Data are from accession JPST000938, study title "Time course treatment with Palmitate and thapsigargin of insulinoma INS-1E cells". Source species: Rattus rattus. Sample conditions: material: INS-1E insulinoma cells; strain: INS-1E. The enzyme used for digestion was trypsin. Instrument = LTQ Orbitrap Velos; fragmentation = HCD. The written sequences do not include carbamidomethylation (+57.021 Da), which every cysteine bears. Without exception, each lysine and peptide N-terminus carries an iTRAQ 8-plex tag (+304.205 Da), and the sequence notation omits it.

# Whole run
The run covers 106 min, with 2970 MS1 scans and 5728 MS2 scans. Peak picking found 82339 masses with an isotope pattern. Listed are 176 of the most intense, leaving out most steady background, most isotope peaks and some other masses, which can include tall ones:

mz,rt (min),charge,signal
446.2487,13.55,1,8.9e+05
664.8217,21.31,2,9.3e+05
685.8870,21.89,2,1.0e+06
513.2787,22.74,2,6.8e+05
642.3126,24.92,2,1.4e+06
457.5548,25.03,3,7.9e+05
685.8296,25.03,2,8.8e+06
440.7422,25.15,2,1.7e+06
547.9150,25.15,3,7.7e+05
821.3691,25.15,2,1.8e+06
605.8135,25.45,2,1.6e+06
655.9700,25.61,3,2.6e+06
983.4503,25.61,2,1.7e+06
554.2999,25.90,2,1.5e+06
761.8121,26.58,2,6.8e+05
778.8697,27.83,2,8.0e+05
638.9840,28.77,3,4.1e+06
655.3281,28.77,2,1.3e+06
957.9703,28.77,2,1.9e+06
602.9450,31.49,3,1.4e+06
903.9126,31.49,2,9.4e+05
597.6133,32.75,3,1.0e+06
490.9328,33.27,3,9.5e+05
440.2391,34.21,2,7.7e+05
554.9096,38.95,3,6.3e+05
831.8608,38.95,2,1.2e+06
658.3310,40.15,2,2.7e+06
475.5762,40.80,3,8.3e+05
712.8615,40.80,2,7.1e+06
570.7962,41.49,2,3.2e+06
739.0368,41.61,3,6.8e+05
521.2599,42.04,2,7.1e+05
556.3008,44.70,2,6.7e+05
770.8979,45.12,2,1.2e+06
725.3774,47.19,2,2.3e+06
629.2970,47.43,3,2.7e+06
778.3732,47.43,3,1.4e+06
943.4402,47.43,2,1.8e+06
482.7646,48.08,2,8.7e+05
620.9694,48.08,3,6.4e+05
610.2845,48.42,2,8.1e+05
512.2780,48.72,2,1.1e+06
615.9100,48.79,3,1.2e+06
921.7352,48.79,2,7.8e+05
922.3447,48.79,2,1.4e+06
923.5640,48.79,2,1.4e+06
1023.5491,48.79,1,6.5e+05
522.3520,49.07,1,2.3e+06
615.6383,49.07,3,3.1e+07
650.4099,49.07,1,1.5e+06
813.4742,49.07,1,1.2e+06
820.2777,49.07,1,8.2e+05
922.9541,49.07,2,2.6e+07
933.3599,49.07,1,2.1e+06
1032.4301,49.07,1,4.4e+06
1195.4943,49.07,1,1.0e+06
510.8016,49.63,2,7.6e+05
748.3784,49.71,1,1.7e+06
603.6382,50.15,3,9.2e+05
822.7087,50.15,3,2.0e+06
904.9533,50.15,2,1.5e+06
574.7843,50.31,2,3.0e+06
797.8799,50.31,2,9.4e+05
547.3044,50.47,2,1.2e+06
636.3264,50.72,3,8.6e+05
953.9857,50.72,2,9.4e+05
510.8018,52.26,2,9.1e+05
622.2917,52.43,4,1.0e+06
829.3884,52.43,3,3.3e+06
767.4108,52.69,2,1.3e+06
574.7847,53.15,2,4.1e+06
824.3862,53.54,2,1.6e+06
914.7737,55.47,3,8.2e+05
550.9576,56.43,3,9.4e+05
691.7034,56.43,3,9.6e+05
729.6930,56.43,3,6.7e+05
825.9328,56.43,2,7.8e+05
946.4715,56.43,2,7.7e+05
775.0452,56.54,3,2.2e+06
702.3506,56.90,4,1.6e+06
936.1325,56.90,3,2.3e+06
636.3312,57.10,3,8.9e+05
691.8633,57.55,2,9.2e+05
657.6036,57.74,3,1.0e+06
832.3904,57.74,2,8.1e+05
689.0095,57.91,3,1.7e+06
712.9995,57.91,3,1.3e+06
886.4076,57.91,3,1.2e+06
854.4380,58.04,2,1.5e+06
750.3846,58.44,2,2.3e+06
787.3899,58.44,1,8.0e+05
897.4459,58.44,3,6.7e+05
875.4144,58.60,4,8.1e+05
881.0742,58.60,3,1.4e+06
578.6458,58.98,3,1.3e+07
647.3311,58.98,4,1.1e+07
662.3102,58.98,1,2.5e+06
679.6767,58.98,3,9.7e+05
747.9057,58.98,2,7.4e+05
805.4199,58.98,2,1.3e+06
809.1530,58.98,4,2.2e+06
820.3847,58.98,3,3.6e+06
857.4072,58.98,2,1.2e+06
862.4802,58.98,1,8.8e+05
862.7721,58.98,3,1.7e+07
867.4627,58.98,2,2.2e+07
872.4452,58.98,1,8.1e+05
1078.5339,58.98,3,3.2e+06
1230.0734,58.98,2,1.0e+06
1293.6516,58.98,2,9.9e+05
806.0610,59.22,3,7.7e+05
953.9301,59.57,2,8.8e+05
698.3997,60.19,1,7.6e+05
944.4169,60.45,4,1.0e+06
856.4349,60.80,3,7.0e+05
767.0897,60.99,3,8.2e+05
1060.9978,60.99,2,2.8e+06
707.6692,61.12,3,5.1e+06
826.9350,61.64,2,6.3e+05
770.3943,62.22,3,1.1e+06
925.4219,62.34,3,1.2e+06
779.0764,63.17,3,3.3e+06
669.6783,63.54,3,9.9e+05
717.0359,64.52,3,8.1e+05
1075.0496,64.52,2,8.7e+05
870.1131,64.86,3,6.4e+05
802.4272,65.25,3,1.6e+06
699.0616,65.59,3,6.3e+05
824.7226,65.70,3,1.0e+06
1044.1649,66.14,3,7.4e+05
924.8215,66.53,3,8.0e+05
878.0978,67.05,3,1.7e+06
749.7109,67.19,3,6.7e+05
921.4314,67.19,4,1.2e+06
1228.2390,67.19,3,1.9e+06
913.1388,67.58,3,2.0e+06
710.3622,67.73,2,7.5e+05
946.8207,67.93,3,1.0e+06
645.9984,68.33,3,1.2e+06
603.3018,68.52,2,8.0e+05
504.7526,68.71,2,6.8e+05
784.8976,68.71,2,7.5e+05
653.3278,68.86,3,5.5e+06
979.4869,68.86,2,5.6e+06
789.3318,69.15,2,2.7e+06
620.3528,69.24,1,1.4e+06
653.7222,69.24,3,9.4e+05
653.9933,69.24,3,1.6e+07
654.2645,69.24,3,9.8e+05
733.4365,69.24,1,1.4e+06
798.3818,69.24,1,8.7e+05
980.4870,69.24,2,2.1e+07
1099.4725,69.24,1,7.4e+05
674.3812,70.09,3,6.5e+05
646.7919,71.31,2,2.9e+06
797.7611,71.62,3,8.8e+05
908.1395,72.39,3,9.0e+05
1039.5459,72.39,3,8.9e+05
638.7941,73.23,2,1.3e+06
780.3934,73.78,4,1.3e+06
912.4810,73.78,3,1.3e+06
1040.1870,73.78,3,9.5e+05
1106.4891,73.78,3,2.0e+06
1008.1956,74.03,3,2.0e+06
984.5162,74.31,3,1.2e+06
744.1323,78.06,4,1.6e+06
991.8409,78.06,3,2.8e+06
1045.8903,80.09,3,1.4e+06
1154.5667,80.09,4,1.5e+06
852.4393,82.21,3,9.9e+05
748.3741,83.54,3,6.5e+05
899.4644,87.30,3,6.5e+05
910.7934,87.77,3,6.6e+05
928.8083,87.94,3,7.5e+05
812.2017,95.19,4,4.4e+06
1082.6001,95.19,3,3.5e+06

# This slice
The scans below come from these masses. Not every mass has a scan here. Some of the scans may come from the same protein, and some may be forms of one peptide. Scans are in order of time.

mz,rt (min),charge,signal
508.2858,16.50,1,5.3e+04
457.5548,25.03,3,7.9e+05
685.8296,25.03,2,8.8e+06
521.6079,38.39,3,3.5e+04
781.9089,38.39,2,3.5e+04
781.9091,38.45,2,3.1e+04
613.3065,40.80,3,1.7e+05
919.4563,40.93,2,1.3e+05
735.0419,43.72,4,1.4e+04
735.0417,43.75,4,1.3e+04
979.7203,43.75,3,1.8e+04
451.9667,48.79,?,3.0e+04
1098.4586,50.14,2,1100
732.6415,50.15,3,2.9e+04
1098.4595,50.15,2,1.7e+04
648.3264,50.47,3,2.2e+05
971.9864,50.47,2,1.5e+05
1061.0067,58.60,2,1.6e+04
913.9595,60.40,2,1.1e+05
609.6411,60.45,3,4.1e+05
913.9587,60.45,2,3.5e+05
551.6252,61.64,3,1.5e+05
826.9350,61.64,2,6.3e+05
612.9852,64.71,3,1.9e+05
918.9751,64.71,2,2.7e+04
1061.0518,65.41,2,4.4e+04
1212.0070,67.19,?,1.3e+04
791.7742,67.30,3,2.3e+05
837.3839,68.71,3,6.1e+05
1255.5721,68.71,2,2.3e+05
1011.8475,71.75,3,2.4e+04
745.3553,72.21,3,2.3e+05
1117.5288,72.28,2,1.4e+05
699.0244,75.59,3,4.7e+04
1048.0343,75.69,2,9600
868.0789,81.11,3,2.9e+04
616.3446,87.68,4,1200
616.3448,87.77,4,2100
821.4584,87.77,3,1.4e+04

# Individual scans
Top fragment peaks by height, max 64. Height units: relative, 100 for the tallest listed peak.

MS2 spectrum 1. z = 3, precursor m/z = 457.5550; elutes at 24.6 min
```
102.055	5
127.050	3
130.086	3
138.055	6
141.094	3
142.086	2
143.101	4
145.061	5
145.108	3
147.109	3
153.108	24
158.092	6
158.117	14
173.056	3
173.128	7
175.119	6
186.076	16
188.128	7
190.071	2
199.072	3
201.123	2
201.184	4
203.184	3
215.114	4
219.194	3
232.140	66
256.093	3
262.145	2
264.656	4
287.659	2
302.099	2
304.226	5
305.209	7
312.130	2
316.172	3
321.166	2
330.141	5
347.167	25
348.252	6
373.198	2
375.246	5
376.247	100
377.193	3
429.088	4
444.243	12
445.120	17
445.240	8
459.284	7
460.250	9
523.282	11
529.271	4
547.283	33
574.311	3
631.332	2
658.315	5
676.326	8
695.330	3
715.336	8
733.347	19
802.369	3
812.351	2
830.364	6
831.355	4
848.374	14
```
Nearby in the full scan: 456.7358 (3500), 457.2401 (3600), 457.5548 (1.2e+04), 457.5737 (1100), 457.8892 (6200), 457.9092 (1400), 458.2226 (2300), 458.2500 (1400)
Sequences that fit:
* AM[Oxidation]N[Deamidated]GESLDGR | confident
Protein: RNA-binding protein 3 (Rbm3, Q925G0, Rattus norvegicus)
Ion assignments:
102.06,Imm-E
145.06,internal N[Deamidated]G-CO
158.09,y1-NH3
173.06,internal N[Deamidated]G
173.13,internal SL-CO
175.12,y1
201.12,internal SL
215.11,y2-NH3
232.14,y2
302.10,internal N[Deamidated]GE
305.21,intact tag
330.14,y3-NH3
347.17,y3
348.25,a1
376.25,b1
459.28,b2-CH4SO
460.25,y4
523.28,b2
529.27,y5-H2O
547.28,y5
574.31,b3-CH4SO
631.33,b4-CH4SO
658.32,y6-H2O
676.33,y6
695.33,b4
715.34,y7-H2O
733.35,y7
830.36,y8-H2O
831.36,y8-NH3
848.37,y8

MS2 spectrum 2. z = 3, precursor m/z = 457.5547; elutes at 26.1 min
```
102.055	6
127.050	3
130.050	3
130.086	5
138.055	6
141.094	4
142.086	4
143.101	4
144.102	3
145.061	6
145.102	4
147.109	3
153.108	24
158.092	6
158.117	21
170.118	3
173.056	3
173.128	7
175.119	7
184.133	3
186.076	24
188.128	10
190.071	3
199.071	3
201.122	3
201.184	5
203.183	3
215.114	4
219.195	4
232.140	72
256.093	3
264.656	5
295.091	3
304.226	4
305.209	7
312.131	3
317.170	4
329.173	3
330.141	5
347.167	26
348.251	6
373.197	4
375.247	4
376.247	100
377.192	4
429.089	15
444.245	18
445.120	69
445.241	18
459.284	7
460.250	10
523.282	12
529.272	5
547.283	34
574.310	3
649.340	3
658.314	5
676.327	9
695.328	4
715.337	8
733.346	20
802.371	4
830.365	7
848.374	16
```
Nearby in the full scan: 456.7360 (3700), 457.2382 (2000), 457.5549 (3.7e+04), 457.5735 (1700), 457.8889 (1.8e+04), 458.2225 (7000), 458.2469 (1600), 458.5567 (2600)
The same precursor as scan 1, but 2 min later. Shared peaks include scan 1's y1, y2, y3, y4, y5, y6, y7 and y8.
Sequences that fit:
* AM[Oxidation]N[Deamidated]GESLDGR | confident
Protein: RNA-binding protein 3 (Rbm3, Q925G0, Rattus norvegicus)
Ion assignments:
102.06,Imm-E
145.06,internal N[Deamidated]G-CO
158.09,y1-NH3
173.06,internal N[Deamidated]G
173.13,internal SL-CO
175.12,y1
201.12,internal SL
215.11,y2-NH3
232.14,y2
305.21,intact tag
330.14,y3-NH3
347.17,y3
348.25,a1
376.25,b1
459.28,b2-CH4SO
460.25,y4
523.28,b2
529.27,y5-H2O
547.28,y5
574.31,b3-CH4SO
658.31,y6-H2O
676.33,y6
695.33,b4
715.34,y7-H2O
733.35,y7
830.37,y8-H2O
848.37,y8

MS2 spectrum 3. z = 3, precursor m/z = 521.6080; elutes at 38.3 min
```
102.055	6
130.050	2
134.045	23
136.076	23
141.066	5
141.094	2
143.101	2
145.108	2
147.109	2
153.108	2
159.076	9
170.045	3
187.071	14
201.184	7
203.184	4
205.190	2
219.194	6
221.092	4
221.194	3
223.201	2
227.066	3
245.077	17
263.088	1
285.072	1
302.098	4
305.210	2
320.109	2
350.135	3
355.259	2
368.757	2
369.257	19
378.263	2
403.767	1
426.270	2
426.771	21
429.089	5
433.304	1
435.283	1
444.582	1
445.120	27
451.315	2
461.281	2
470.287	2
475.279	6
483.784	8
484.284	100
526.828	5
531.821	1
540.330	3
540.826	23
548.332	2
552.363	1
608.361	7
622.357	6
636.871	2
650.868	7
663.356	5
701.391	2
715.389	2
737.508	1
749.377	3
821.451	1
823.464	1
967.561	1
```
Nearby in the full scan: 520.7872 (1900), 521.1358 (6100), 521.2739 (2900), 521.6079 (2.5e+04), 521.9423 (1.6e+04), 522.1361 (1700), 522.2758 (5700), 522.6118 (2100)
Sequences that fit:
* KN[Deamidated]DIYGED | confident
Protein: Rab GDP dissociation inhibitor beta (Gdi2, P50399, Rattus norvegicus)
Ion assignments:
102.06,Imm-E
134.05,y1
136.08,Imm-Y
159.08,internal GE-CO
187.07,internal GE
221.09,internal YG
245.08,y2-H2O
263.09,y2
302.10,y3-H2O
305.21,intact tag
320.11,y3
350.14,internal YGE
369.26,b1²⁺
426.77,b2²⁺
475.28,b3-H2O²⁺
484.28,b3²⁺
531.82,b4-H2O²⁺
540.83,b4²⁺
622.36,b5²⁺
650.87,b6²⁺
715.39,b7²⁺
737.51,b1
967.56,b3

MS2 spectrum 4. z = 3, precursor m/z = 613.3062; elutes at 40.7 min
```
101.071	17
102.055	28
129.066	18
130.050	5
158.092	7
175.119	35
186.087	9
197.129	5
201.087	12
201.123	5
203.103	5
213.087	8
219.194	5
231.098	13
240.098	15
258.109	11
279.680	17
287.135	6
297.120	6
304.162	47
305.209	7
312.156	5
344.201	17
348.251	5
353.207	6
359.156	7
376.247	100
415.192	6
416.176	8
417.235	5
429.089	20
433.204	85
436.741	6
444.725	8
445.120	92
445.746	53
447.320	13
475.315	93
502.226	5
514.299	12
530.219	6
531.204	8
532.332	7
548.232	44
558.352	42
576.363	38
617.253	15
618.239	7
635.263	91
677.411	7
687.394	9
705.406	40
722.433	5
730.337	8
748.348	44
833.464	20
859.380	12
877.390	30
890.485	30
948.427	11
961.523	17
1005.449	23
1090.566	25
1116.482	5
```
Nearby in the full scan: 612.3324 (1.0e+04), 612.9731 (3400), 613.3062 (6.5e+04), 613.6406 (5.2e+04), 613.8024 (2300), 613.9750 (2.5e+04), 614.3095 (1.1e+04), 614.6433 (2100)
Sequences that fit:
* AVTEQGAELSN[Deamidated]EER | confident
Protein: 14-3-3 protein theta (Ywhaq, P68255, Rattus norvegicus)
Ion assignments:
101.07,Imm-Q
102.06,Imm-E
129.07,internal GA
158.09,y1-NH3
175.12,y1
186.09,internal QG
201.09,internal AE
201.12,internal VT
203.10,internal TE-CO
213.09,internal TE-H2O
231.10,internal TE
240.10,internal EQ-H2O
258.11,internal EQ
287.14,y2-NH3
304.16,y2
305.21,intact tag
348.25,a1
359.16,internal TEQ
376.25,b1
415.19,y3-H2O
416.18,y3-NH3
433.20,y3
447.32,a2
475.32,b2
530.22,y4-H2O
531.20,y4-NH3
548.23,y4
558.35,b3-H2O
576.36,b3
617.25,y5-H2O
618.24,y5-NH3
635.26,y5
677.41,a4
687.39,b4-H2O
705.41,b4
730.34,y6-H2O
748.35,y6
833.46,b5
859.38,y7-H2O
877.39,y7
890.49,b6
948.43,y8
961.52,b7
1005.45,y9
1090.57,b8
1116.48,y10-NH3

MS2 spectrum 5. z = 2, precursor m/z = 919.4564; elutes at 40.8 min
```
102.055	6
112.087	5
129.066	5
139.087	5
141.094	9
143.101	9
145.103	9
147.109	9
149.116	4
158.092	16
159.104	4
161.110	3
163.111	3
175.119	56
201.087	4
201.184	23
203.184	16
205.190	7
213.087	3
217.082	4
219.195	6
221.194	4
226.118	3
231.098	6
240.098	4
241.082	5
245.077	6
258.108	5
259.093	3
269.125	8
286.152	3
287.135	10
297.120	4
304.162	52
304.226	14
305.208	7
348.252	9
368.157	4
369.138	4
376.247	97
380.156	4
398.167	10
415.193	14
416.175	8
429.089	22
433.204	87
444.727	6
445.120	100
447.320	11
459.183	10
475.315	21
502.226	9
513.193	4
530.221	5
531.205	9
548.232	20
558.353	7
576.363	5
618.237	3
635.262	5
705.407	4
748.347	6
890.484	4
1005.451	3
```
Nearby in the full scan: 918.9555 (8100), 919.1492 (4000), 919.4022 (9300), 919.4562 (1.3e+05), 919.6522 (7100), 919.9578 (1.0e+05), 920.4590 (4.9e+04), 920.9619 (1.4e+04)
The same neutral mass as scan 4, at another charge and at about the same time. Shared peaks include scan 4's b6, y1, y2, y3, y4, y5, y6 and y9.
Sequences that fit:
* AVTEQGAELSN[Deamidated]EER | confident
Protein: 14-3-3 protein theta (Ywhaq, P68255, Rattus norvegicus)
Ion assignments:
102.06,Imm-E
112.09,Imm-R-NH3
129.07,internal GA
158.09,y1-NH3
175.12,y1
201.09,internal AE
213.09,internal TE-H2O
217.08,internal N[Deamidated]E-CO
231.10,internal TE
240.10,internal EQ-H2O
241.08,internal EE-H2O
245.08,internal N[Deamidated]E
258.11,internal EQ
259.09,internal EE
286.15,y2-H2O
287.14,y2-NH3
304.16,y2
305.21,intact tag
348.25,a1
376.25,b1
415.19,y3-H2O
416.18,y3-NH3
433.20,y3
447.32,a2
475.32,b2
530.22,y4-H2O
531.21,y4-NH3
548.23,y4
558.35,b3-H2O
576.36,b3
618.24,y5-NH3
635.26,y5
705.41,b4
748.35,y6
890.48,b6
1005.45,y9

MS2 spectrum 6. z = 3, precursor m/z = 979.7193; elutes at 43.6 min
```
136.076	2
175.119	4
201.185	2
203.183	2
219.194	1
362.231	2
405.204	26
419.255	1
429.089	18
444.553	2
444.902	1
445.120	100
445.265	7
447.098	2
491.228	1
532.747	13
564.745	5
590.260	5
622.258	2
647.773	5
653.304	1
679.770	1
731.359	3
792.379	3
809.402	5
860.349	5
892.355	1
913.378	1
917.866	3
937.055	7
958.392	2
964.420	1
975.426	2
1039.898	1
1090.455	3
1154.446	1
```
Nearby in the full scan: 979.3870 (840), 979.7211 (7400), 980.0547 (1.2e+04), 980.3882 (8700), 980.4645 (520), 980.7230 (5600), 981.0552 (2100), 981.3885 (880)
Sequences that fit:
* GGM[Oxidation]NDEDDFYDDDM[Oxidation]GDGGGGSYRR | probable
Protein: Zinc finger CCCH-type containing 4 (Zc3h4, A0A8I6G746, Rattus norvegicus)
Ion assignments:
136.08,Imm-Y
175.12,y1
362.23,b1
405.20,y8²⁺
419.26,b2
491.23,y10²⁺
532.75,y11-CH4SO²⁺
564.75,y11²⁺
590.26,y12-CH4SO²⁺
622.26,y12²⁺
647.77,y13-CH4SO²⁺
679.77,y13²⁺
731.36,b5-CH4SO
792.38,y8-NH3
809.40,y8
860.35,y16-CH4SO²⁺
892.36,y16²⁺
958.39,parent-CH4SO³⁺
964.42,y10-NH3
975.43,b7-CH4SO
1090.46,b8-CH4SO
1154.45,b8

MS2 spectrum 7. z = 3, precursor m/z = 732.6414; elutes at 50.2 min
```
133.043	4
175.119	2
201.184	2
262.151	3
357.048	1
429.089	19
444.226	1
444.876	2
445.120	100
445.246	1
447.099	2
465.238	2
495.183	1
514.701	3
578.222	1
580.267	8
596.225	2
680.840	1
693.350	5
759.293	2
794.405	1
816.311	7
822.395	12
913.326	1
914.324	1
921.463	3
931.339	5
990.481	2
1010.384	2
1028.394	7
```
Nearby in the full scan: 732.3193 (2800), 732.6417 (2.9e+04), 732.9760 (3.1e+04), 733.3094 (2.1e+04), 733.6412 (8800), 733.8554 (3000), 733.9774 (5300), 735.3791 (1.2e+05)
Sequences that fit:
* CDLEVSCPDGYTCCR | confident
Protein: Progranulin (Grn, P23785, Rattus norvegicus)
Ion assignments:
133.04,Imm-C(cam)
175.12,y1
465.24,b1
495.18,y3
514.70,y8²⁺
578.22,y4-H2O
580.27,b2
596.23,y4
693.35,b3
759.29,y5
794.41,a4
816.31,y6
822.40,b4
913.33,y7-H2O
914.32,y7-NH3
921.46,b5
931.34,y7
990.48,b6-H2O
1010.38,y8-H2O
1028.39,y8

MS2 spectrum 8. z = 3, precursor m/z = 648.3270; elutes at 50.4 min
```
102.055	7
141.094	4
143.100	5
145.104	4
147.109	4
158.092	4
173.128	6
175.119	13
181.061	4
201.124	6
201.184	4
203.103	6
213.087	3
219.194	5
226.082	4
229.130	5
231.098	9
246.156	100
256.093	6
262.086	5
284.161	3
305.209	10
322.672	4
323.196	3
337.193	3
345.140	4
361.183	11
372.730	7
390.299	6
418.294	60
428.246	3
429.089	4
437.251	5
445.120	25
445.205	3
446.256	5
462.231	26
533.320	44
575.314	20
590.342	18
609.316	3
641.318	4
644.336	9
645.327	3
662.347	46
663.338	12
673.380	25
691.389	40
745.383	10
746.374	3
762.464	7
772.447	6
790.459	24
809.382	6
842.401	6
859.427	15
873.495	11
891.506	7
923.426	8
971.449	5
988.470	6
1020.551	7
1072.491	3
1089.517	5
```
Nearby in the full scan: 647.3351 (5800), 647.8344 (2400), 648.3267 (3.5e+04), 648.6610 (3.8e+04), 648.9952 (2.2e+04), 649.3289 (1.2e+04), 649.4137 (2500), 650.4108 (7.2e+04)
Sequences that fit:
* IN[Deamidated]GTVTENM[Oxidation]SLTDAR | confident
Protein: Tight junction protein 2 (Tjp2, A0ABK0LFN1, Rattus norvegicus)
Ion assignments:
102.06,Imm-E
158.09,y1-NH3
173.13,internal TV-CO
175.12,y1
201.12,internal TV
203.10,internal TE-CO
213.09,internal TE-H2O
229.13,y2-NH3
231.10,internal TE
246.16,y2
262.09,internal NM[Oxidation]
305.21,intact tag
322.67,y6-H2O²⁺
345.14,internal TEN
361.18,y3
390.30,a1
418.29,b1
445.21,y4-NH3
462.23,y4
533.32,b2
575.31,y5
590.34,b3
644.34,y6-H2O
662.35,y6
673.38,b4-H2O
691.39,b4
745.38,y7-CH4SO
746.37,y7-CH4SO 13C
762.46,a5
772.45,b5-H2O
790.46,b5
809.38,y7
859.43,y8-CH4SO
873.50,b6-H2O
891.51,b6
923.43,y8
988.47,y9-CH4SO
1020.55,b7
1089.52,y10-CH4SO

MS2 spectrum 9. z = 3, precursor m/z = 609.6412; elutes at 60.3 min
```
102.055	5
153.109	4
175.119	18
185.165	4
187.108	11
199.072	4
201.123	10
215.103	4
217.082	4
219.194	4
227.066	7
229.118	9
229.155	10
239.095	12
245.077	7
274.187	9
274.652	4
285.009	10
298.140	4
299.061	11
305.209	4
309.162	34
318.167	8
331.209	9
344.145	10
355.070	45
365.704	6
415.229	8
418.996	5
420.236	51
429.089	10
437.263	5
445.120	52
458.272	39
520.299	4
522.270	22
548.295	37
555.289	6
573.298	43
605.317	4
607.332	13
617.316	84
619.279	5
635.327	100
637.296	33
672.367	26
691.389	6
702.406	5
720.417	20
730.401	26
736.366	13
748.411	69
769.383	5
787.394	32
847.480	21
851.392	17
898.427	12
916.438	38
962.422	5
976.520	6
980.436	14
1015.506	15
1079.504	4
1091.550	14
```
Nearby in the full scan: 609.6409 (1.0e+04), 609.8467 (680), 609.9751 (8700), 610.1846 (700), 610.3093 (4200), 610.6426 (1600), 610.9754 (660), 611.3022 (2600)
Sequences that fit:
* DQSLVEDVDTM[Oxidation]VR | confident
Protein: Putative phospholipase B-like 2 (Plbd2, Q4QQW8, Rattus norvegicus)
Ion assignments:
102.06,Imm-E
175.12,y1
187.11,internal DV-CO
199.07,internal DT-H2O
201.12,internal SL
215.10,internal DV
217.08,internal DT
227.07,internal ED-H2O
229.12,internal VE
245.08,internal ED
274.19,y2
305.21,intact tag
344.15,internal VED
420.24,b1
458.27,y4-CH4SO
520.30,a2
522.27,y4
548.30,b2
573.30,y5-CH4SO
607.33,a3
617.32,b3-H2O
619.28,y5-H2O
635.33,b3
637.30,y5
672.37,y6-CH4SO
720.42,a4
730.40,b4-H2O
736.37,y6
748.41,b4
787.39,y7-CH4SO
847.48,b5
851.39,y7
916.44,y8-CH4SO
962.42,y8-H2O
976.52,b6
980.44,y8
1015.51,y9-CH4SO
1079.50,y9
1091.55,b7

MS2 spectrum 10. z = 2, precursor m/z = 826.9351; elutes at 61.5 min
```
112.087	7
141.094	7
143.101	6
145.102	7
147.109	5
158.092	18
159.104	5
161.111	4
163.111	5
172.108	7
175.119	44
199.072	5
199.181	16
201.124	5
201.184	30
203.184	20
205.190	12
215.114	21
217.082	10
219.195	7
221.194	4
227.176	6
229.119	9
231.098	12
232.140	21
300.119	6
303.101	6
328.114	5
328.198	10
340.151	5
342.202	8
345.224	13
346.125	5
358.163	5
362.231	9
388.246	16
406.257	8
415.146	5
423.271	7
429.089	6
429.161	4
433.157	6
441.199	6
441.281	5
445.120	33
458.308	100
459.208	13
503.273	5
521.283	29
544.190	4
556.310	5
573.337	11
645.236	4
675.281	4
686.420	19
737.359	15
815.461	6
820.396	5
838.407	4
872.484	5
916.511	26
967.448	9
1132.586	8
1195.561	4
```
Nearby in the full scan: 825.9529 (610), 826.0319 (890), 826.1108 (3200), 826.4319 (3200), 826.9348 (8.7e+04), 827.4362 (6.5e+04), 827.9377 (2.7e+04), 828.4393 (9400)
Sequences that fit:
* TDTDTELDLIGR | confident
Protein: C-1-tetrahydrofolate synthase, cytoplasmic (Mthfd1, P27653, Rattus norvegicus)
Ion assignments:
112.09,Imm-R-NH3
158.09,y1-NH3
175.12,y1
199.07,internal DT-H2O
199.18,internal LI-CO
201.12,internal LD-CO
215.11,y2-NH3
217.08,internal DT
227.18,internal LI
229.12,internal LD
231.10,internal TE
232.14,y2
328.11,internal DTE-H2O
328.20,y3-NH3
340.15,internal ELD-H2O
342.20,internal LDL
345.22,y3
346.13,internal DTE
358.16,internal ELD
406.26,b1
433.16,internal DTDT
441.28,y4-NH3
458.31,y4
459.21,internal DTEL
503.27,b2-H2O
521.28,b2
556.31,y5-NH3
573.34,y5
686.42,y6
737.36,b4
815.46,y7
820.40,b5-H2O
838.41,b5
916.51,y8
967.45,b6
1132.59,y10
1195.56,b8

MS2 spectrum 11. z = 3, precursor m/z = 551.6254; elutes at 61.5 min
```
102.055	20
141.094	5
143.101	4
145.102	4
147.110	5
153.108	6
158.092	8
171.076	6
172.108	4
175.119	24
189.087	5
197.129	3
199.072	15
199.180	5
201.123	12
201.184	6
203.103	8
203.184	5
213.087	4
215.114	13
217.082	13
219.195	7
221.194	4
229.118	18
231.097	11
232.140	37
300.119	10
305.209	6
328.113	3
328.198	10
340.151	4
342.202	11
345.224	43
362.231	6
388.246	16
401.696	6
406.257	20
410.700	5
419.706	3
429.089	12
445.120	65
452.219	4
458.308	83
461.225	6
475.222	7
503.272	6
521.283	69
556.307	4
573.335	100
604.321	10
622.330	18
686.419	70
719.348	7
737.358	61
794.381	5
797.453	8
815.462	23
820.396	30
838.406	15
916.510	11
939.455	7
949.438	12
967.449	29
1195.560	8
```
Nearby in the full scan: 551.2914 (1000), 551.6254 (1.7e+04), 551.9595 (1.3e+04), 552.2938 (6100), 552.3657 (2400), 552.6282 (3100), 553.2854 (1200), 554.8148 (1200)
The same neutral mass as scan 10, in a different charge state and at about the same time. The peaks in common include that scan's y1, y2, y3, y4, y5, y6, y7 and y8.
Sequences that fit:
* TDTDTELDLIGR | confident
Protein: C-1-tetrahydrofolate synthase, cytoplasmic (Mthfd1, P27653, Rattus norvegicus)
Ion assignments:
102.06,Imm-E
158.09,y1-NH3
175.12,y1
189.09,internal DT-CO
199.07,internal DT-H2O
201.12,internal LD-CO
203.10,internal TE-CO
213.09,internal TE-H2O
215.11,y2-NH3
217.08,internal DT
229.12,internal LD
231.10,internal TE
232.14,y2
305.21,intact tag
328.20,y3-NH3
342.20,internal LDL
345.22,y3
406.26,b1
458.31,y4
503.27,b2-H2O
521.28,b2
556.31,y5-NH3
573.34,y5
604.32,b3-H2O
622.33,b3
686.42,y6
719.35,b4-H2O
737.36,b4
797.45,y7-H2O
815.46,y7
820.40,b5-H2O
838.41,b5
916.51,y8
939.46,a6
949.44,b6-H2O
967.45,b6
1195.56,b8

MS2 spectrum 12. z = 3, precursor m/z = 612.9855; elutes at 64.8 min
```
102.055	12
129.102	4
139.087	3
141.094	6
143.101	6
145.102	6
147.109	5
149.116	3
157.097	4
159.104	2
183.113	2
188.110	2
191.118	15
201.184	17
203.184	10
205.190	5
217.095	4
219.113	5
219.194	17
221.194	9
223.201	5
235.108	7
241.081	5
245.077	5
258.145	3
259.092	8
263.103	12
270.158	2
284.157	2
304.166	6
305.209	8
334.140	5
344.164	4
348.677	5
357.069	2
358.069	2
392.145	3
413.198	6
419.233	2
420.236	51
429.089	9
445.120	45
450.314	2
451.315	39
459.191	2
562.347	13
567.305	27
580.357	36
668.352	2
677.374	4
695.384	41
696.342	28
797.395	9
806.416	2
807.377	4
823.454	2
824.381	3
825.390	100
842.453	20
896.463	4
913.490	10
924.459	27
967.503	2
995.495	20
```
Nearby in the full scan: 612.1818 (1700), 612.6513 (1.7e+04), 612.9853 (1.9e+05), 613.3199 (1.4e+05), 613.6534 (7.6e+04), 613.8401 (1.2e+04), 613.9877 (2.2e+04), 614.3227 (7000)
Sequences that fit:
* N[Deamidated]FEEVAFDEK | confident
Protein: Protein disulfide-isomerase (P4hb, P04785, Rattus norvegicus)
Ion assignments:
102.06,Imm-E
191.12,internal AF-CO
219.11,internal AF
235.11,internal FD-CO
241.08,internal EE-H2O
245.08,internal DE
259.09,internal EE
263.10,internal FD
305.21,intact tag
334.14,internal AFD
392.15,internal FDE
420.24,b1
451.32,y1
562.35,y2-H2O
567.31,b2
580.36,y2
668.35,a3
677.37,y3-H2O
695.38,y3
696.34,b3
797.40,a4
807.38,b4-H2O
825.39,b4
842.45,y4
896.46,y5-NH3
913.49,y5
924.46,b5
967.50,a6
995.50,b6

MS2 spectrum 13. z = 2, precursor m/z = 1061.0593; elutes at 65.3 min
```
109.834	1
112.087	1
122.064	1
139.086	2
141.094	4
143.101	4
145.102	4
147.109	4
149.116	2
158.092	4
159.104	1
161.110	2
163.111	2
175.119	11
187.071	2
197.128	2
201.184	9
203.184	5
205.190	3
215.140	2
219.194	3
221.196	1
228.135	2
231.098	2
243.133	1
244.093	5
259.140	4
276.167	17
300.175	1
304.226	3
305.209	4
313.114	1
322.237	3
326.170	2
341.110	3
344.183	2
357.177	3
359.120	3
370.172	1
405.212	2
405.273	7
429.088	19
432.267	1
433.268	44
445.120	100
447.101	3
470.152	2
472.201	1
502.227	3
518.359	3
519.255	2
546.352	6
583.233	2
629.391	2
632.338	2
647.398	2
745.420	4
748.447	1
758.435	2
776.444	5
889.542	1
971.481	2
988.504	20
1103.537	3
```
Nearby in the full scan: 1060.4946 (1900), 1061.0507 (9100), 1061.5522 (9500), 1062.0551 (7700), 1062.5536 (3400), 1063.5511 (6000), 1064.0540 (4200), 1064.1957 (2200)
Sequences that fit:
* QITELEN[Deamidated]GGEILNETR | possible
* QITELENGGEILNETR as its M+1 isotope | unlikely
Deamidation and a 13C precursor both add about 1 Da.
Protein: Glutamyl-tRNA(Gln) amidotransferase subunit B, mitochondrial (Gatb, A6J5Y1, Rattus norvegicus)
Ion assignments, assuming the first:
112.09,Imm-R-NH3
158.09,y1-NH3
175.12,y1
187.07,internal GE
197.13,internal IT-H2O
215.14,internal IT
228.14,internal LN
231.10,internal TE
243.13,internal EL
244.09,internal NE
259.14,y2-NH3
276.17,y2
305.21,intact tag
326.17,internal ITE-H2O
344.18,internal ITE
357.18,internal LNE
359.12,internal EN[Deamidated]GG
405.21,y3
405.27,a1
433.27,b1
502.23,y4-NH3
518.36,a2
519.26,y4
546.35,b2
629.39,b3-H2O
632.34,y5
647.40,b3
745.42,y6
748.45,a4
758.44,b4-H2O
776.44,b4
889.54,b5
971.48,y9-NH3
988.50,y9
1103.54,y10

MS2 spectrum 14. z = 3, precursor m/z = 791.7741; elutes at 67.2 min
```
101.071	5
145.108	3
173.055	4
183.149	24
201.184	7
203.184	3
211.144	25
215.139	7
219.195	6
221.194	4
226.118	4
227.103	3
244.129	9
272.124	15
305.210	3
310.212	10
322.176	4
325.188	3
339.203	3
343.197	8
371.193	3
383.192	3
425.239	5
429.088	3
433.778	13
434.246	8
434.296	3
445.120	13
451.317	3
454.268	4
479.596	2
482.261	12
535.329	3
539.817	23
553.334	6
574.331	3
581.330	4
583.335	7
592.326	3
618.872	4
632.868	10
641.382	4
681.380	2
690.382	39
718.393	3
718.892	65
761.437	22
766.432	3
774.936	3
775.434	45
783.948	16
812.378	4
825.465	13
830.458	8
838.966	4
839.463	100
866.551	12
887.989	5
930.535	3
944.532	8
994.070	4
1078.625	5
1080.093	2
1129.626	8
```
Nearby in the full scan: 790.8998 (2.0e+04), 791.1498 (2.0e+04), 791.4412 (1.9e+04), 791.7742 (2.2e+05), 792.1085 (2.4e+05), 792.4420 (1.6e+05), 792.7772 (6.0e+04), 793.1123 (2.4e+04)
Sequences that fit:
* EKPDSVDGLQPLVN[Deamidated]GVP | probable
Protein: Fragile X messenger ribonucleoprotein 1 (Fmr1, Q80WE1, Rattus norvegicus)
Ion assignments:
101.07,Imm-Q
173.06,internal DG
183.15,internal PL-CO
211.14,internal PL
215.14,y2
226.12,internal QP
272.12,internal VDG
305.21,intact tag
310.21,internal PLV
339.20,internal LQP
371.19,internal VN[Deamidated]GV
425.24,internal PLVN[Deamidated]
433.78,b2²⁺
482.26,internal PLVN[Deamidated]G
539.82,b4²⁺
574.33,b5-H2O²⁺
581.33,internal PLVN[Deamidated]GV
583.34,b5²⁺
632.87,b6²⁺
681.38,b7-H2O²⁺
690.38,b7²⁺
718.89,b8²⁺
766.43,b9-H2O²⁺
775.43,b9²⁺
830.46,b10-H2O²⁺
839.46,b10²⁺
866.55,b2
887.99,b11²⁺
944.53,b12²⁺
994.07,b13²⁺
1078.63,b4
1080.09,b15²⁺
1129.63,b16²⁺

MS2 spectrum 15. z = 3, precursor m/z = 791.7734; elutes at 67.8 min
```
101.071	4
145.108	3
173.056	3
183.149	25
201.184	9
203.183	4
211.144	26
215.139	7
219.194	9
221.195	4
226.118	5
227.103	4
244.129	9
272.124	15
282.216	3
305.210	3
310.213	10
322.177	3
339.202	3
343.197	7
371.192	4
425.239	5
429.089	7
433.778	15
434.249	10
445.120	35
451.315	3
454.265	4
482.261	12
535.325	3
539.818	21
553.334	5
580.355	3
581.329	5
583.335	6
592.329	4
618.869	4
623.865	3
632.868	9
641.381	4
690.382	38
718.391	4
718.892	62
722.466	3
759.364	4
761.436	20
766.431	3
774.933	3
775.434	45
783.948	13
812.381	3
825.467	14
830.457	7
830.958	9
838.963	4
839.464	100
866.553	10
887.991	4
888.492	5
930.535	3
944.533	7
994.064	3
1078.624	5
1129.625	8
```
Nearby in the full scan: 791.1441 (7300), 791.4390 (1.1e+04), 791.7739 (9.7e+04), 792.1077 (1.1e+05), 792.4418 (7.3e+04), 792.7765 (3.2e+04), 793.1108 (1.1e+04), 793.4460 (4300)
Same precursor as scan 14. Recurring here: that scan's b8²⁺, b9²⁺, b10²⁺, b11²⁺, b12²⁺, b13²⁺, b16²⁺ and y2.
Sequences that fit:
* EKPDSVDGLQPLVN[Deamidated]GVP | probable
Protein: Fragile X messenger ribonucleoprotein 1 (Fmr1, Q80WE1, Rattus norvegicus)
Ion assignments:
101.07,Imm-Q
173.06,internal DG
183.15,internal PL-CO
211.14,internal PL
215.14,y2
226.12,internal QP
272.12,internal VDG
305.21,intact tag
310.21,internal PLV
339.20,internal LQP
371.19,internal VN[Deamidated]GV
425.24,internal PLVN[Deamidated]
433.78,b2²⁺
434.25,b1
482.26,internal PLVN[Deamidated]G
539.82,b4²⁺
581.33,internal PLVN[Deamidated]GV
583.34,b5²⁺
623.87,b6-H2O²⁺
632.87,b6²⁺
690.38,b7²⁺
718.89,b8²⁺
766.43,b9-H2O²⁺
775.43,b9²⁺
830.46,b10-H2O²⁺
830.96,b10-NH3²⁺
839.46,b10²⁺
866.55,b2
887.99,b11²⁺
888.49,b11²⁺ 13C
944.53,b12²⁺
994.06,b13²⁺
1078.62,b4
1129.63,b16²⁺

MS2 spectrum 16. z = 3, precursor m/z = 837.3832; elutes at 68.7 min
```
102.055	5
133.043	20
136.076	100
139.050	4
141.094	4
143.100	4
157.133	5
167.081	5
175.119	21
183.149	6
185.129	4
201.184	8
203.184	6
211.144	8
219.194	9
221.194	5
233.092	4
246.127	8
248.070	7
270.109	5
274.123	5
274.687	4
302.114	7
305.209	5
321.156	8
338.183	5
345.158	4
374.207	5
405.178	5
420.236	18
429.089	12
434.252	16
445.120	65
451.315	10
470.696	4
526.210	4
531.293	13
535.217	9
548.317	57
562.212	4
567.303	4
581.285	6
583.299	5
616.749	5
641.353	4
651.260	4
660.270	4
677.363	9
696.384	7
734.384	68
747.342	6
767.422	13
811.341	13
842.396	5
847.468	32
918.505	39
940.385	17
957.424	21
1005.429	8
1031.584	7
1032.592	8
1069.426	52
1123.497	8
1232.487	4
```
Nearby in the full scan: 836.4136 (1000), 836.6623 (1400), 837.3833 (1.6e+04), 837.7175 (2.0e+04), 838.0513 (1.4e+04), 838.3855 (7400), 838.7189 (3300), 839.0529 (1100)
Sequences that fit:
* EM[Oxidation]DDEEYSCIALGEPLYR | confident
Protein: PRKCA-binding protein (Pick1, Q9EP80, Rattus norvegicus)
Ion assignments:
102.06,Imm-E
133.04,Imm-C(cam)
136.08,Imm-Y
157.13,internal IA-CO
175.12,y1
183.15,internal PL-CO
185.13,internal IA
211.14,internal PL
246.13,internal CI-CO
248.07,internal SC
274.12,internal CI
305.21,intact tag
321.16,y2-NH3
338.18,y2
345.16,internal CIA
374.21,internal PLY
434.25,b1
531.29,y4-NH3
548.32,y4
581.29,b2
677.36,y5
734.38,y6
747.34,b4-CH4SO
811.34,b4
847.47,y7
918.51,y8
940.39,b5
1005.43,b6-CH4SO
1031.58,y9
1032.59,y9 13C
1069.43,b6
1232.49,b7

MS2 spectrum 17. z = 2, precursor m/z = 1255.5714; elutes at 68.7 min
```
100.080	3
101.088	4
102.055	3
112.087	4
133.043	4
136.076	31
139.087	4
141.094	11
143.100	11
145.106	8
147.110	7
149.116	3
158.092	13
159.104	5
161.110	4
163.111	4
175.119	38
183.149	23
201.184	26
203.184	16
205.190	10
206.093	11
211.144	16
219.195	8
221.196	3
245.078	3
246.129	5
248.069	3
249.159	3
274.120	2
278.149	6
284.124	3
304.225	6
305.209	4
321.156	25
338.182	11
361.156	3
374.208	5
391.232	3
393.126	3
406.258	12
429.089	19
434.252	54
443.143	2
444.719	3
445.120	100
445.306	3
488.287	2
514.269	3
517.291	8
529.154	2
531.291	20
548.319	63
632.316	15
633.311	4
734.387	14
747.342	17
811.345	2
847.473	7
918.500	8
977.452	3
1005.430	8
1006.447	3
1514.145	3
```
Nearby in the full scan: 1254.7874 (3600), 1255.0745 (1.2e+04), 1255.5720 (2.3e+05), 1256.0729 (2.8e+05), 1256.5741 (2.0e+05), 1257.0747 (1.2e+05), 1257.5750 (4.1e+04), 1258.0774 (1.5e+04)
Same neutral mass as scan 16, in a different charge state and at about the same time. Recurring here: that scan's b1, b4, y1, y2, y4, y6, y7 and y8.
Sequences that fit:
* EM[Oxidation]DDEEYSCIALGEPLYR | probable
Protein: PRKCA-binding protein (Pick1, Q9EP80, Rattus norvegicus)
Ion assignments:
102.06,Imm-E
112.09,Imm-R-NH3
133.04,Imm-C(cam)
136.08,Imm-Y
158.09,y1-NH3
175.12,y1
183.15,internal PL-CO
211.14,internal PL
245.08,internal DE
246.13,internal CI-CO
248.07,internal SC
274.12,internal CI
284.12,internal GEP
305.21,intact tag
321.16,y2-NH3
338.18,y2
361.16,internal SCI
374.21,internal PLY
406.26,a1
434.25,b1
517.29,b2-CH4SO
531.29,y4-NH3
548.32,y4
632.32,b3-CH4SO
633.31,b3-CH4SO 13C
734.39,y6
747.34,b4-CH4SO
811.35,b4
847.47,y7
918.50,y8
1005.43,b6-CH4SO
1006.45,b6-CH4SO 13C

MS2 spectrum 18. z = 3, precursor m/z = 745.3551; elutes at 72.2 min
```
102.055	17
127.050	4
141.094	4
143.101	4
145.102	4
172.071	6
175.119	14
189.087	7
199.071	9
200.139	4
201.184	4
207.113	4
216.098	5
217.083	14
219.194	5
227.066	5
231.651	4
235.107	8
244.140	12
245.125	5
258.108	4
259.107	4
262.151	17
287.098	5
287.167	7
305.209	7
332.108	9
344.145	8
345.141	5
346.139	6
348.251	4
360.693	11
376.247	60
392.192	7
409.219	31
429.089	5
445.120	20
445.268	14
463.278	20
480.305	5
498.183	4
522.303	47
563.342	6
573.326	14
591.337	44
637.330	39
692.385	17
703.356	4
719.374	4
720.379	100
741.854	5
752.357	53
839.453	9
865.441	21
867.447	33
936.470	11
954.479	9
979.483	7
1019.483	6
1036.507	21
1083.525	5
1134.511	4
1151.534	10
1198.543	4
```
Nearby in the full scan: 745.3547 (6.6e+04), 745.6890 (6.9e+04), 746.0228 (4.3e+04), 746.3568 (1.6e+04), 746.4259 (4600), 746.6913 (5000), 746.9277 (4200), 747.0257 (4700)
Sequences that fit:
* ASQEFSEDGNLDDIFSR | confident
Protein: Zinc finger CCCH-type antiviral protein 1 (Zc3hav1, Q8K3Y6, Rattus norvegicus)
Ion assignments:
102.06,Imm-E
172.07,internal GN
175.12,y1
189.09,internal SE-CO
199.07,internal SE-H2O
207.11,internal FS-CO
216.10,internal SQ
217.08,internal SE
235.11,internal FS
244.14,y2-H2O
245.13,y2-NH3
258.11,internal QE
262.15,y2
287.10,internal DGN
305.21,intact tag
332.11,internal SED
344.15,internal LDD
345.14,internal SQE
348.25,a1
376.25,b1
392.19,y3-NH3
409.22,y3
445.27,b2-H2O
463.28,b2
522.30,y4
563.34,a3
573.33,b3-H2O
591.34,b3
637.33,y5
692.39,a4
703.36,b4-NH3
720.38,b4
752.36,y6
839.45,a5
865.44,y7
867.45,b5
936.47,b6-H2O
954.48,b6
979.48,y8
1019.48,y9-NH3
1036.51,y9
1083.53,b7
1134.51,y10-NH3
1151.53,y10
1198.54,b8

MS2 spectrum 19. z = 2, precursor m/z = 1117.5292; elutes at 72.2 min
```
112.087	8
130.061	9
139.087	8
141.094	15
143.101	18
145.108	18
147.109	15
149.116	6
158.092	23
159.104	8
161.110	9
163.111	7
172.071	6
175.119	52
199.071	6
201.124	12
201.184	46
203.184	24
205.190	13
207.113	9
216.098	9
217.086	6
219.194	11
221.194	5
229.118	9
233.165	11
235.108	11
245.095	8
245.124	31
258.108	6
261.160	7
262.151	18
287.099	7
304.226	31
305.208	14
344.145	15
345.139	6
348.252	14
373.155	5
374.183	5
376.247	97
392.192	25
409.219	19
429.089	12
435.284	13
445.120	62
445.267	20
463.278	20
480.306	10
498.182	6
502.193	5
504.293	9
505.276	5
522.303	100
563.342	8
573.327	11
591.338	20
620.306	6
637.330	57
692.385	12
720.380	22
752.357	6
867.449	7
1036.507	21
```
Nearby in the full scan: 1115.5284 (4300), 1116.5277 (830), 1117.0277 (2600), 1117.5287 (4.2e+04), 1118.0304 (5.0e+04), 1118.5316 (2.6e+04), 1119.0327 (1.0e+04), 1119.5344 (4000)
The same neutral mass as scan 18, in a different charge state and at about the same time. Shared peaks include that scan's b5, y1, y2, y3, y4, y5, y6 and y9.
Sequences that fit:
* ASQEFSEDGNLDDIFSR | confident
Protein: Zinc finger CCCH-type antiviral protein 1 (Zc3hav1, Q8K3Y6, Rattus norvegicus)
Ion assignments:
112.09,Imm-R-NH3
158.09,y1-NH3
172.07,internal GN
175.12,y1
201.12,internal LD-CO
207.11,internal FS-CO
216.10,internal SQ
229.12,internal LD
233.17,internal IF-CO
235.11,internal FS
245.12,y2-NH3
258.11,internal QE
261.16,internal IF
262.15,y2
287.10,internal DGN
305.21,intact tag
344.15,internal LDD
345.14,internal SQE
348.25,a1
376.25,b1
392.19,y3-NH3
409.22,y3
435.28,a2
445.27,b2-H2O
463.28,b2
504.29,y4-H2O
505.28,y4-NH3
522.30,y4
563.34,a3
573.33,b3-H2O
591.34,b3
620.31,y5-NH3
637.33,y5
692.39,a4
720.38,b4
752.36,y6
867.45,b5
1036.51,y9

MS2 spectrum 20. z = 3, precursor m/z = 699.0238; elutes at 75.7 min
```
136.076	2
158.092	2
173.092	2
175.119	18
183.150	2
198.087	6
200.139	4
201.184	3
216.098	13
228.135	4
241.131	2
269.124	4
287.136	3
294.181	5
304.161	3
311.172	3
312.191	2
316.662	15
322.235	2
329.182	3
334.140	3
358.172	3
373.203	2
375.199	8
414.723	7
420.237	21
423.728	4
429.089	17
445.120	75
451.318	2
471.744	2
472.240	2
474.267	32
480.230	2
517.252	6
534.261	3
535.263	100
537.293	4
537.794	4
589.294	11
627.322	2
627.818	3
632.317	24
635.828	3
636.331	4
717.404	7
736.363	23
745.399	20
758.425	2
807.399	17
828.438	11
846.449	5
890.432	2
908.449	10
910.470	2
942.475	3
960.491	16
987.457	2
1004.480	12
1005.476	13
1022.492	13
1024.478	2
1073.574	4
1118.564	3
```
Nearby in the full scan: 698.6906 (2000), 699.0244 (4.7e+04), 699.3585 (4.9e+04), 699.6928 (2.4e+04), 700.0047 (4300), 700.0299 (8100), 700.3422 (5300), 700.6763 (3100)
Sequences that fit:
* DDPLTNLNTAFDVAER | confident
Protein: Alpha-actinin-1 (Actn1, Q9Z1P2, Rattus norvegicus)
Ion assignments:
158.09,y1-NH3
173.09,internal TA
175.12,y1
198.09,internal TN-H2O
200.14,internal NL-CO
216.10,internal TN
228.14,internal NL
287.14,y2-NH3
294.18,internal PLT-H2O
304.16,y2
311.17,internal LTN-H2O
312.19,internal PLT
329.18,internal LTN
334.14,internal AFD
358.17,y3-NH3
375.20,y3
420.24,b1
474.27,y4
517.25,b2-H2O
535.26,b2
589.29,y5
632.32,b3
717.40,a4
736.36,y6
745.40,b4
807.40,y7
828.44,b5-H2O
846.45,b5
890.43,y8-H2O
908.45,y8
942.48,b6-H2O
960.49,b6
1004.48,y9-H2O
1005.48,y9-H2O 13C
1022.49,y9
1073.57,b7

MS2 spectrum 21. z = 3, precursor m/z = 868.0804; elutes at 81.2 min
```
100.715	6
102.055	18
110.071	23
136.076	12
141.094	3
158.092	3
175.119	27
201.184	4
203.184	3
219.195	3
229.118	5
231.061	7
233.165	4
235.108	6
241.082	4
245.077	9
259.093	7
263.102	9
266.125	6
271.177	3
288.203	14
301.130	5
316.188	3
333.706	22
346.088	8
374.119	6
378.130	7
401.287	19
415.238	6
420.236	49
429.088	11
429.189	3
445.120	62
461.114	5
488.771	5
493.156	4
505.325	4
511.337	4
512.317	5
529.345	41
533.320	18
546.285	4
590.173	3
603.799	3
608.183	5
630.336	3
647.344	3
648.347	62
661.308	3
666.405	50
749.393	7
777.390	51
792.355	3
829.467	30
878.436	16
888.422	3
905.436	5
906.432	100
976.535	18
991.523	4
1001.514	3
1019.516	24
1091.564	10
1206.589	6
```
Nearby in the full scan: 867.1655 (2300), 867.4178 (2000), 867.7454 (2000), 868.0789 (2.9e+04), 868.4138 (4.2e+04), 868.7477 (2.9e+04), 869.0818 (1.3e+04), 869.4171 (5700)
Sequences that fit:
* DLDEEIFDDDDFYHQLLR | confident
Protein: Protein AATF (Aatf, Q9QYW0, Rattus norvegicus)
Ion assignments:
102.06,Imm-E
110.07,Imm-H
136.08,Imm-Y
158.09,y1-NH3
175.12,y1
229.12,internal LD
231.06,internal DD
235.11,internal FD-CO
241.08,internal EE-H2O
245.08,internal DE
259.09,internal EE
263.10,internal FD
266.13,internal HQ
271.18,y2-NH3
288.20,y2
301.13,internal YH
333.71,y5²⁺
346.09,internal DDD
374.12,internal DEE
378.13,internal FDD
401.29,y3
415.24,y6²⁺
420.24,b1
429.19,internal YHQ
461.11,internal DDDD
488.77,y7²⁺
493.16,internal FDDD
505.33,a2
511.34,y4-H2O
512.32,y4-NH3
529.35,y4
533.32,b2
546.29,y8²⁺
603.80,y9²⁺
630.34,b3-H2O
648.35,b3
661.31,y10²⁺
666.41,y5
749.39,a4
777.39,b4
792.36,y12²⁺
829.47,y6
878.44,a5
888.42,b5-H2O
906.43,b5
976.54,y7
991.52,a6
1001.51,b6-H2O
1019.52,b6
1091.56,y8
1206.59,y9

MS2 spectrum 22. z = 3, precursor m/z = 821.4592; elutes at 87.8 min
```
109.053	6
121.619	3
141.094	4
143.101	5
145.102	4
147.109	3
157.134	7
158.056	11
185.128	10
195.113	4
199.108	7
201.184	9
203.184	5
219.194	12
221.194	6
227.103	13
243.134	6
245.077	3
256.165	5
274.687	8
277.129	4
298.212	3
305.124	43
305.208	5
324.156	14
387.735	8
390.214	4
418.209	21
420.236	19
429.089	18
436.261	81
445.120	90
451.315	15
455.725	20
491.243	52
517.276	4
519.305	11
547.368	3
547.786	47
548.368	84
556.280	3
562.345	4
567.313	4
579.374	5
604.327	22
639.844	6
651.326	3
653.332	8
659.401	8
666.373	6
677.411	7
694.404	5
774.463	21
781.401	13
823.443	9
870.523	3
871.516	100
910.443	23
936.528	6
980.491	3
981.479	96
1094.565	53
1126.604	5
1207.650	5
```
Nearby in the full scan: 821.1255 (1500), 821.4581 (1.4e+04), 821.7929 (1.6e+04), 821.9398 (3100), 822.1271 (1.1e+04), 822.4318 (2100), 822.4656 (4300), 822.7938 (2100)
Sequences that fit:
* N[Deamidated]VFDEAILAALEPPEPK | confident
Protein: Cell division control protein 42 homolog (Cdc42, Q8CFN2, Rattus norvegicus)
Ion assignments:
157.13,internal AI-CO
185.13,internal AI
195.11,internal PP
199.11,internal EP-CO
227.10,internal EP
243.13,internal LE
245.08,internal DE
256.17,internal LAA
274.69,y2²⁺
298.21,internal AIL
305.21,intact tag
324.16,internal EPP
387.74,y4²⁺
420.24,b1
436.26,y5²⁺
451.32,y1
519.31,b2
548.37,y2
659.40,y3-H2O
666.37,b3
677.41,y3
774.46,y4
781.40,b4
871.52,y5
910.44,b5
981.48,b6
1094.57,b7
1207.65,b8

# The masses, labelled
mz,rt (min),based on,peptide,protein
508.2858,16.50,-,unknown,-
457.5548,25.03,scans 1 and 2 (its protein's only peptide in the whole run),AM[Oxidation]N[Deamidated]GESLDGR,Rbm3 (rests on one peptide)
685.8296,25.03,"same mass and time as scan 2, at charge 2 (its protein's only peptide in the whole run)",AM[Oxidation]N[Deamidated]GESLDGR,Rbm3 (rests on one peptide)
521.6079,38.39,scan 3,KN[Deamidated]DIYGED,Gdi2
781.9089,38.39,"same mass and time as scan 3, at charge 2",KN[Deamidated]DIYGED,Gdi2
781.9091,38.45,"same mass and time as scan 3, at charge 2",KN[Deamidated]DIYGED,Gdi2
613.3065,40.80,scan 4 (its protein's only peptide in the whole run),AVTEQGAELSN[Deamidated]EER,Ywhaq (rests on one peptide)
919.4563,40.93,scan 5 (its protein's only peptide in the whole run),AVTEQGAELSN[Deamidated]EER,Ywhaq (rests on one peptide)
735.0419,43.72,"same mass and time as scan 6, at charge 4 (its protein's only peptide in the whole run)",GGM[Oxidation]NDEDDFYDDDM[Oxidation]GDGGGGSYRR,Zc3h4 (rests on one peptide)
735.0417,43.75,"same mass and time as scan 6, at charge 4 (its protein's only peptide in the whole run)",GGM[Oxidation]NDEDDFYDDDM[Oxidation]GDGGGGSYRR,Zc3h4 (rests on one peptide)
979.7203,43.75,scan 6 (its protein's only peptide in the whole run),GGM[Oxidation]NDEDDFYDDDM[Oxidation]GDGGGGSYRR,Zc3h4 (rests on one peptide)
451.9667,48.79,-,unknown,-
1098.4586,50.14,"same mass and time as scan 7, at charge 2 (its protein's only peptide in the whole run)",CDLEVSCPDGYTCCR,Grn (rests on one peptide)
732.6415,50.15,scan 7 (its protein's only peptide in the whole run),CDLEVSCPDGYTCCR,Grn (rests on one peptide)
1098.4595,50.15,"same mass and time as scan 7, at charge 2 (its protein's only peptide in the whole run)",CDLEVSCPDGYTCCR,Grn (rests on one peptide)
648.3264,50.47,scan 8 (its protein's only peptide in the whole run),IN[Deamidated]GTVTENM[Oxidation]SLTDAR,Tjp2 (rests on one peptide)
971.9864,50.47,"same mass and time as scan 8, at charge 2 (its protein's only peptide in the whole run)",IN[Deamidated]GTVTENM[Oxidation]SLTDAR,Tjp2 (rests on one peptide)
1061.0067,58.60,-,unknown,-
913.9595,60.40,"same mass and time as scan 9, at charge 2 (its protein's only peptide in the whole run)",DQSLVEDVDTM[Oxidation]VR,Plbd2 (rests on one peptide)
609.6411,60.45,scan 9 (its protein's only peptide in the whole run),DQSLVEDVDTM[Oxidation]VR,Plbd2 (rests on one peptide)
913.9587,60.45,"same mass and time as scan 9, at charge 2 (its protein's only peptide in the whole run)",DQSLVEDVDTM[Oxidation]VR,Plbd2 (rests on one peptide)
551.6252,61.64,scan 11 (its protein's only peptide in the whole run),TDTDTELDLIGR,Mthfd1 (rests on one peptide)
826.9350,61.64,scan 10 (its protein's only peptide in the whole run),TDTDTELDLIGR,Mthfd1 (rests on one peptide)
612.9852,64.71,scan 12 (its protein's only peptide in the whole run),N[Deamidated]FEEVAFDEK,P4hb (rests on one peptide)
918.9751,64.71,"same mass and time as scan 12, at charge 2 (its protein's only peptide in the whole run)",N[Deamidated]FEEVAFDEK,P4hb (rests on one peptide)
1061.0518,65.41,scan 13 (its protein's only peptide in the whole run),QITELEN[Deamidated]GGEILNETR (uncertain),Gatb (rests on one peptide)
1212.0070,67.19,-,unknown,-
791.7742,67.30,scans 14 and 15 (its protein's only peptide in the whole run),EKPDSVDGLQPLVN[Deamidated]GVP,Fmr1 (rests on one peptide)
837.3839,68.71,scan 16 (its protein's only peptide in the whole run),EM[Oxidation]DDEEYSCIALGEPLYR,Pick1 (rests on one peptide)
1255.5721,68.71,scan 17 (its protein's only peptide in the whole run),EM[Oxidation]DDEEYSCIALGEPLYR,Pick1 (rests on one peptide)
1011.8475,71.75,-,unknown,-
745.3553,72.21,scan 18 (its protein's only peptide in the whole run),ASQEFSEDGNLDDIFSR,Zc3hav1 (rests on one peptide)
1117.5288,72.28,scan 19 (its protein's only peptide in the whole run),ASQEFSEDGNLDDIFSR,Zc3hav1 (rests on one peptide)
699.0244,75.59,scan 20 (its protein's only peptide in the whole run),DDPLTNLNTAFDVAER,Actn1 (rests on one peptide)
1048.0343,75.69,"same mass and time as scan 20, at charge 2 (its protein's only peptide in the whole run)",DDPLTNLNTAFDVAER,Actn1 (rests on one peptide)
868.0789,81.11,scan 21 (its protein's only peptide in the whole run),DLDEEIFDDDDFYHQLLR,Aatf (rests on one peptide)
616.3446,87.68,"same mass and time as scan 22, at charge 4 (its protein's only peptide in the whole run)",N[Deamidated]VFDEAILAALEPPEPK,Cdc42 (rests on one peptide)
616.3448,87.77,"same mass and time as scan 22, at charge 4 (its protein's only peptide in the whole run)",N[Deamidated]VFDEAILAALEPPEPK,Cdc42 (rests on one peptide)
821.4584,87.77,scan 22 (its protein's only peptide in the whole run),N[Deamidated]VFDEAILAALEPPEPK,Cdc42 (rests on one peptide)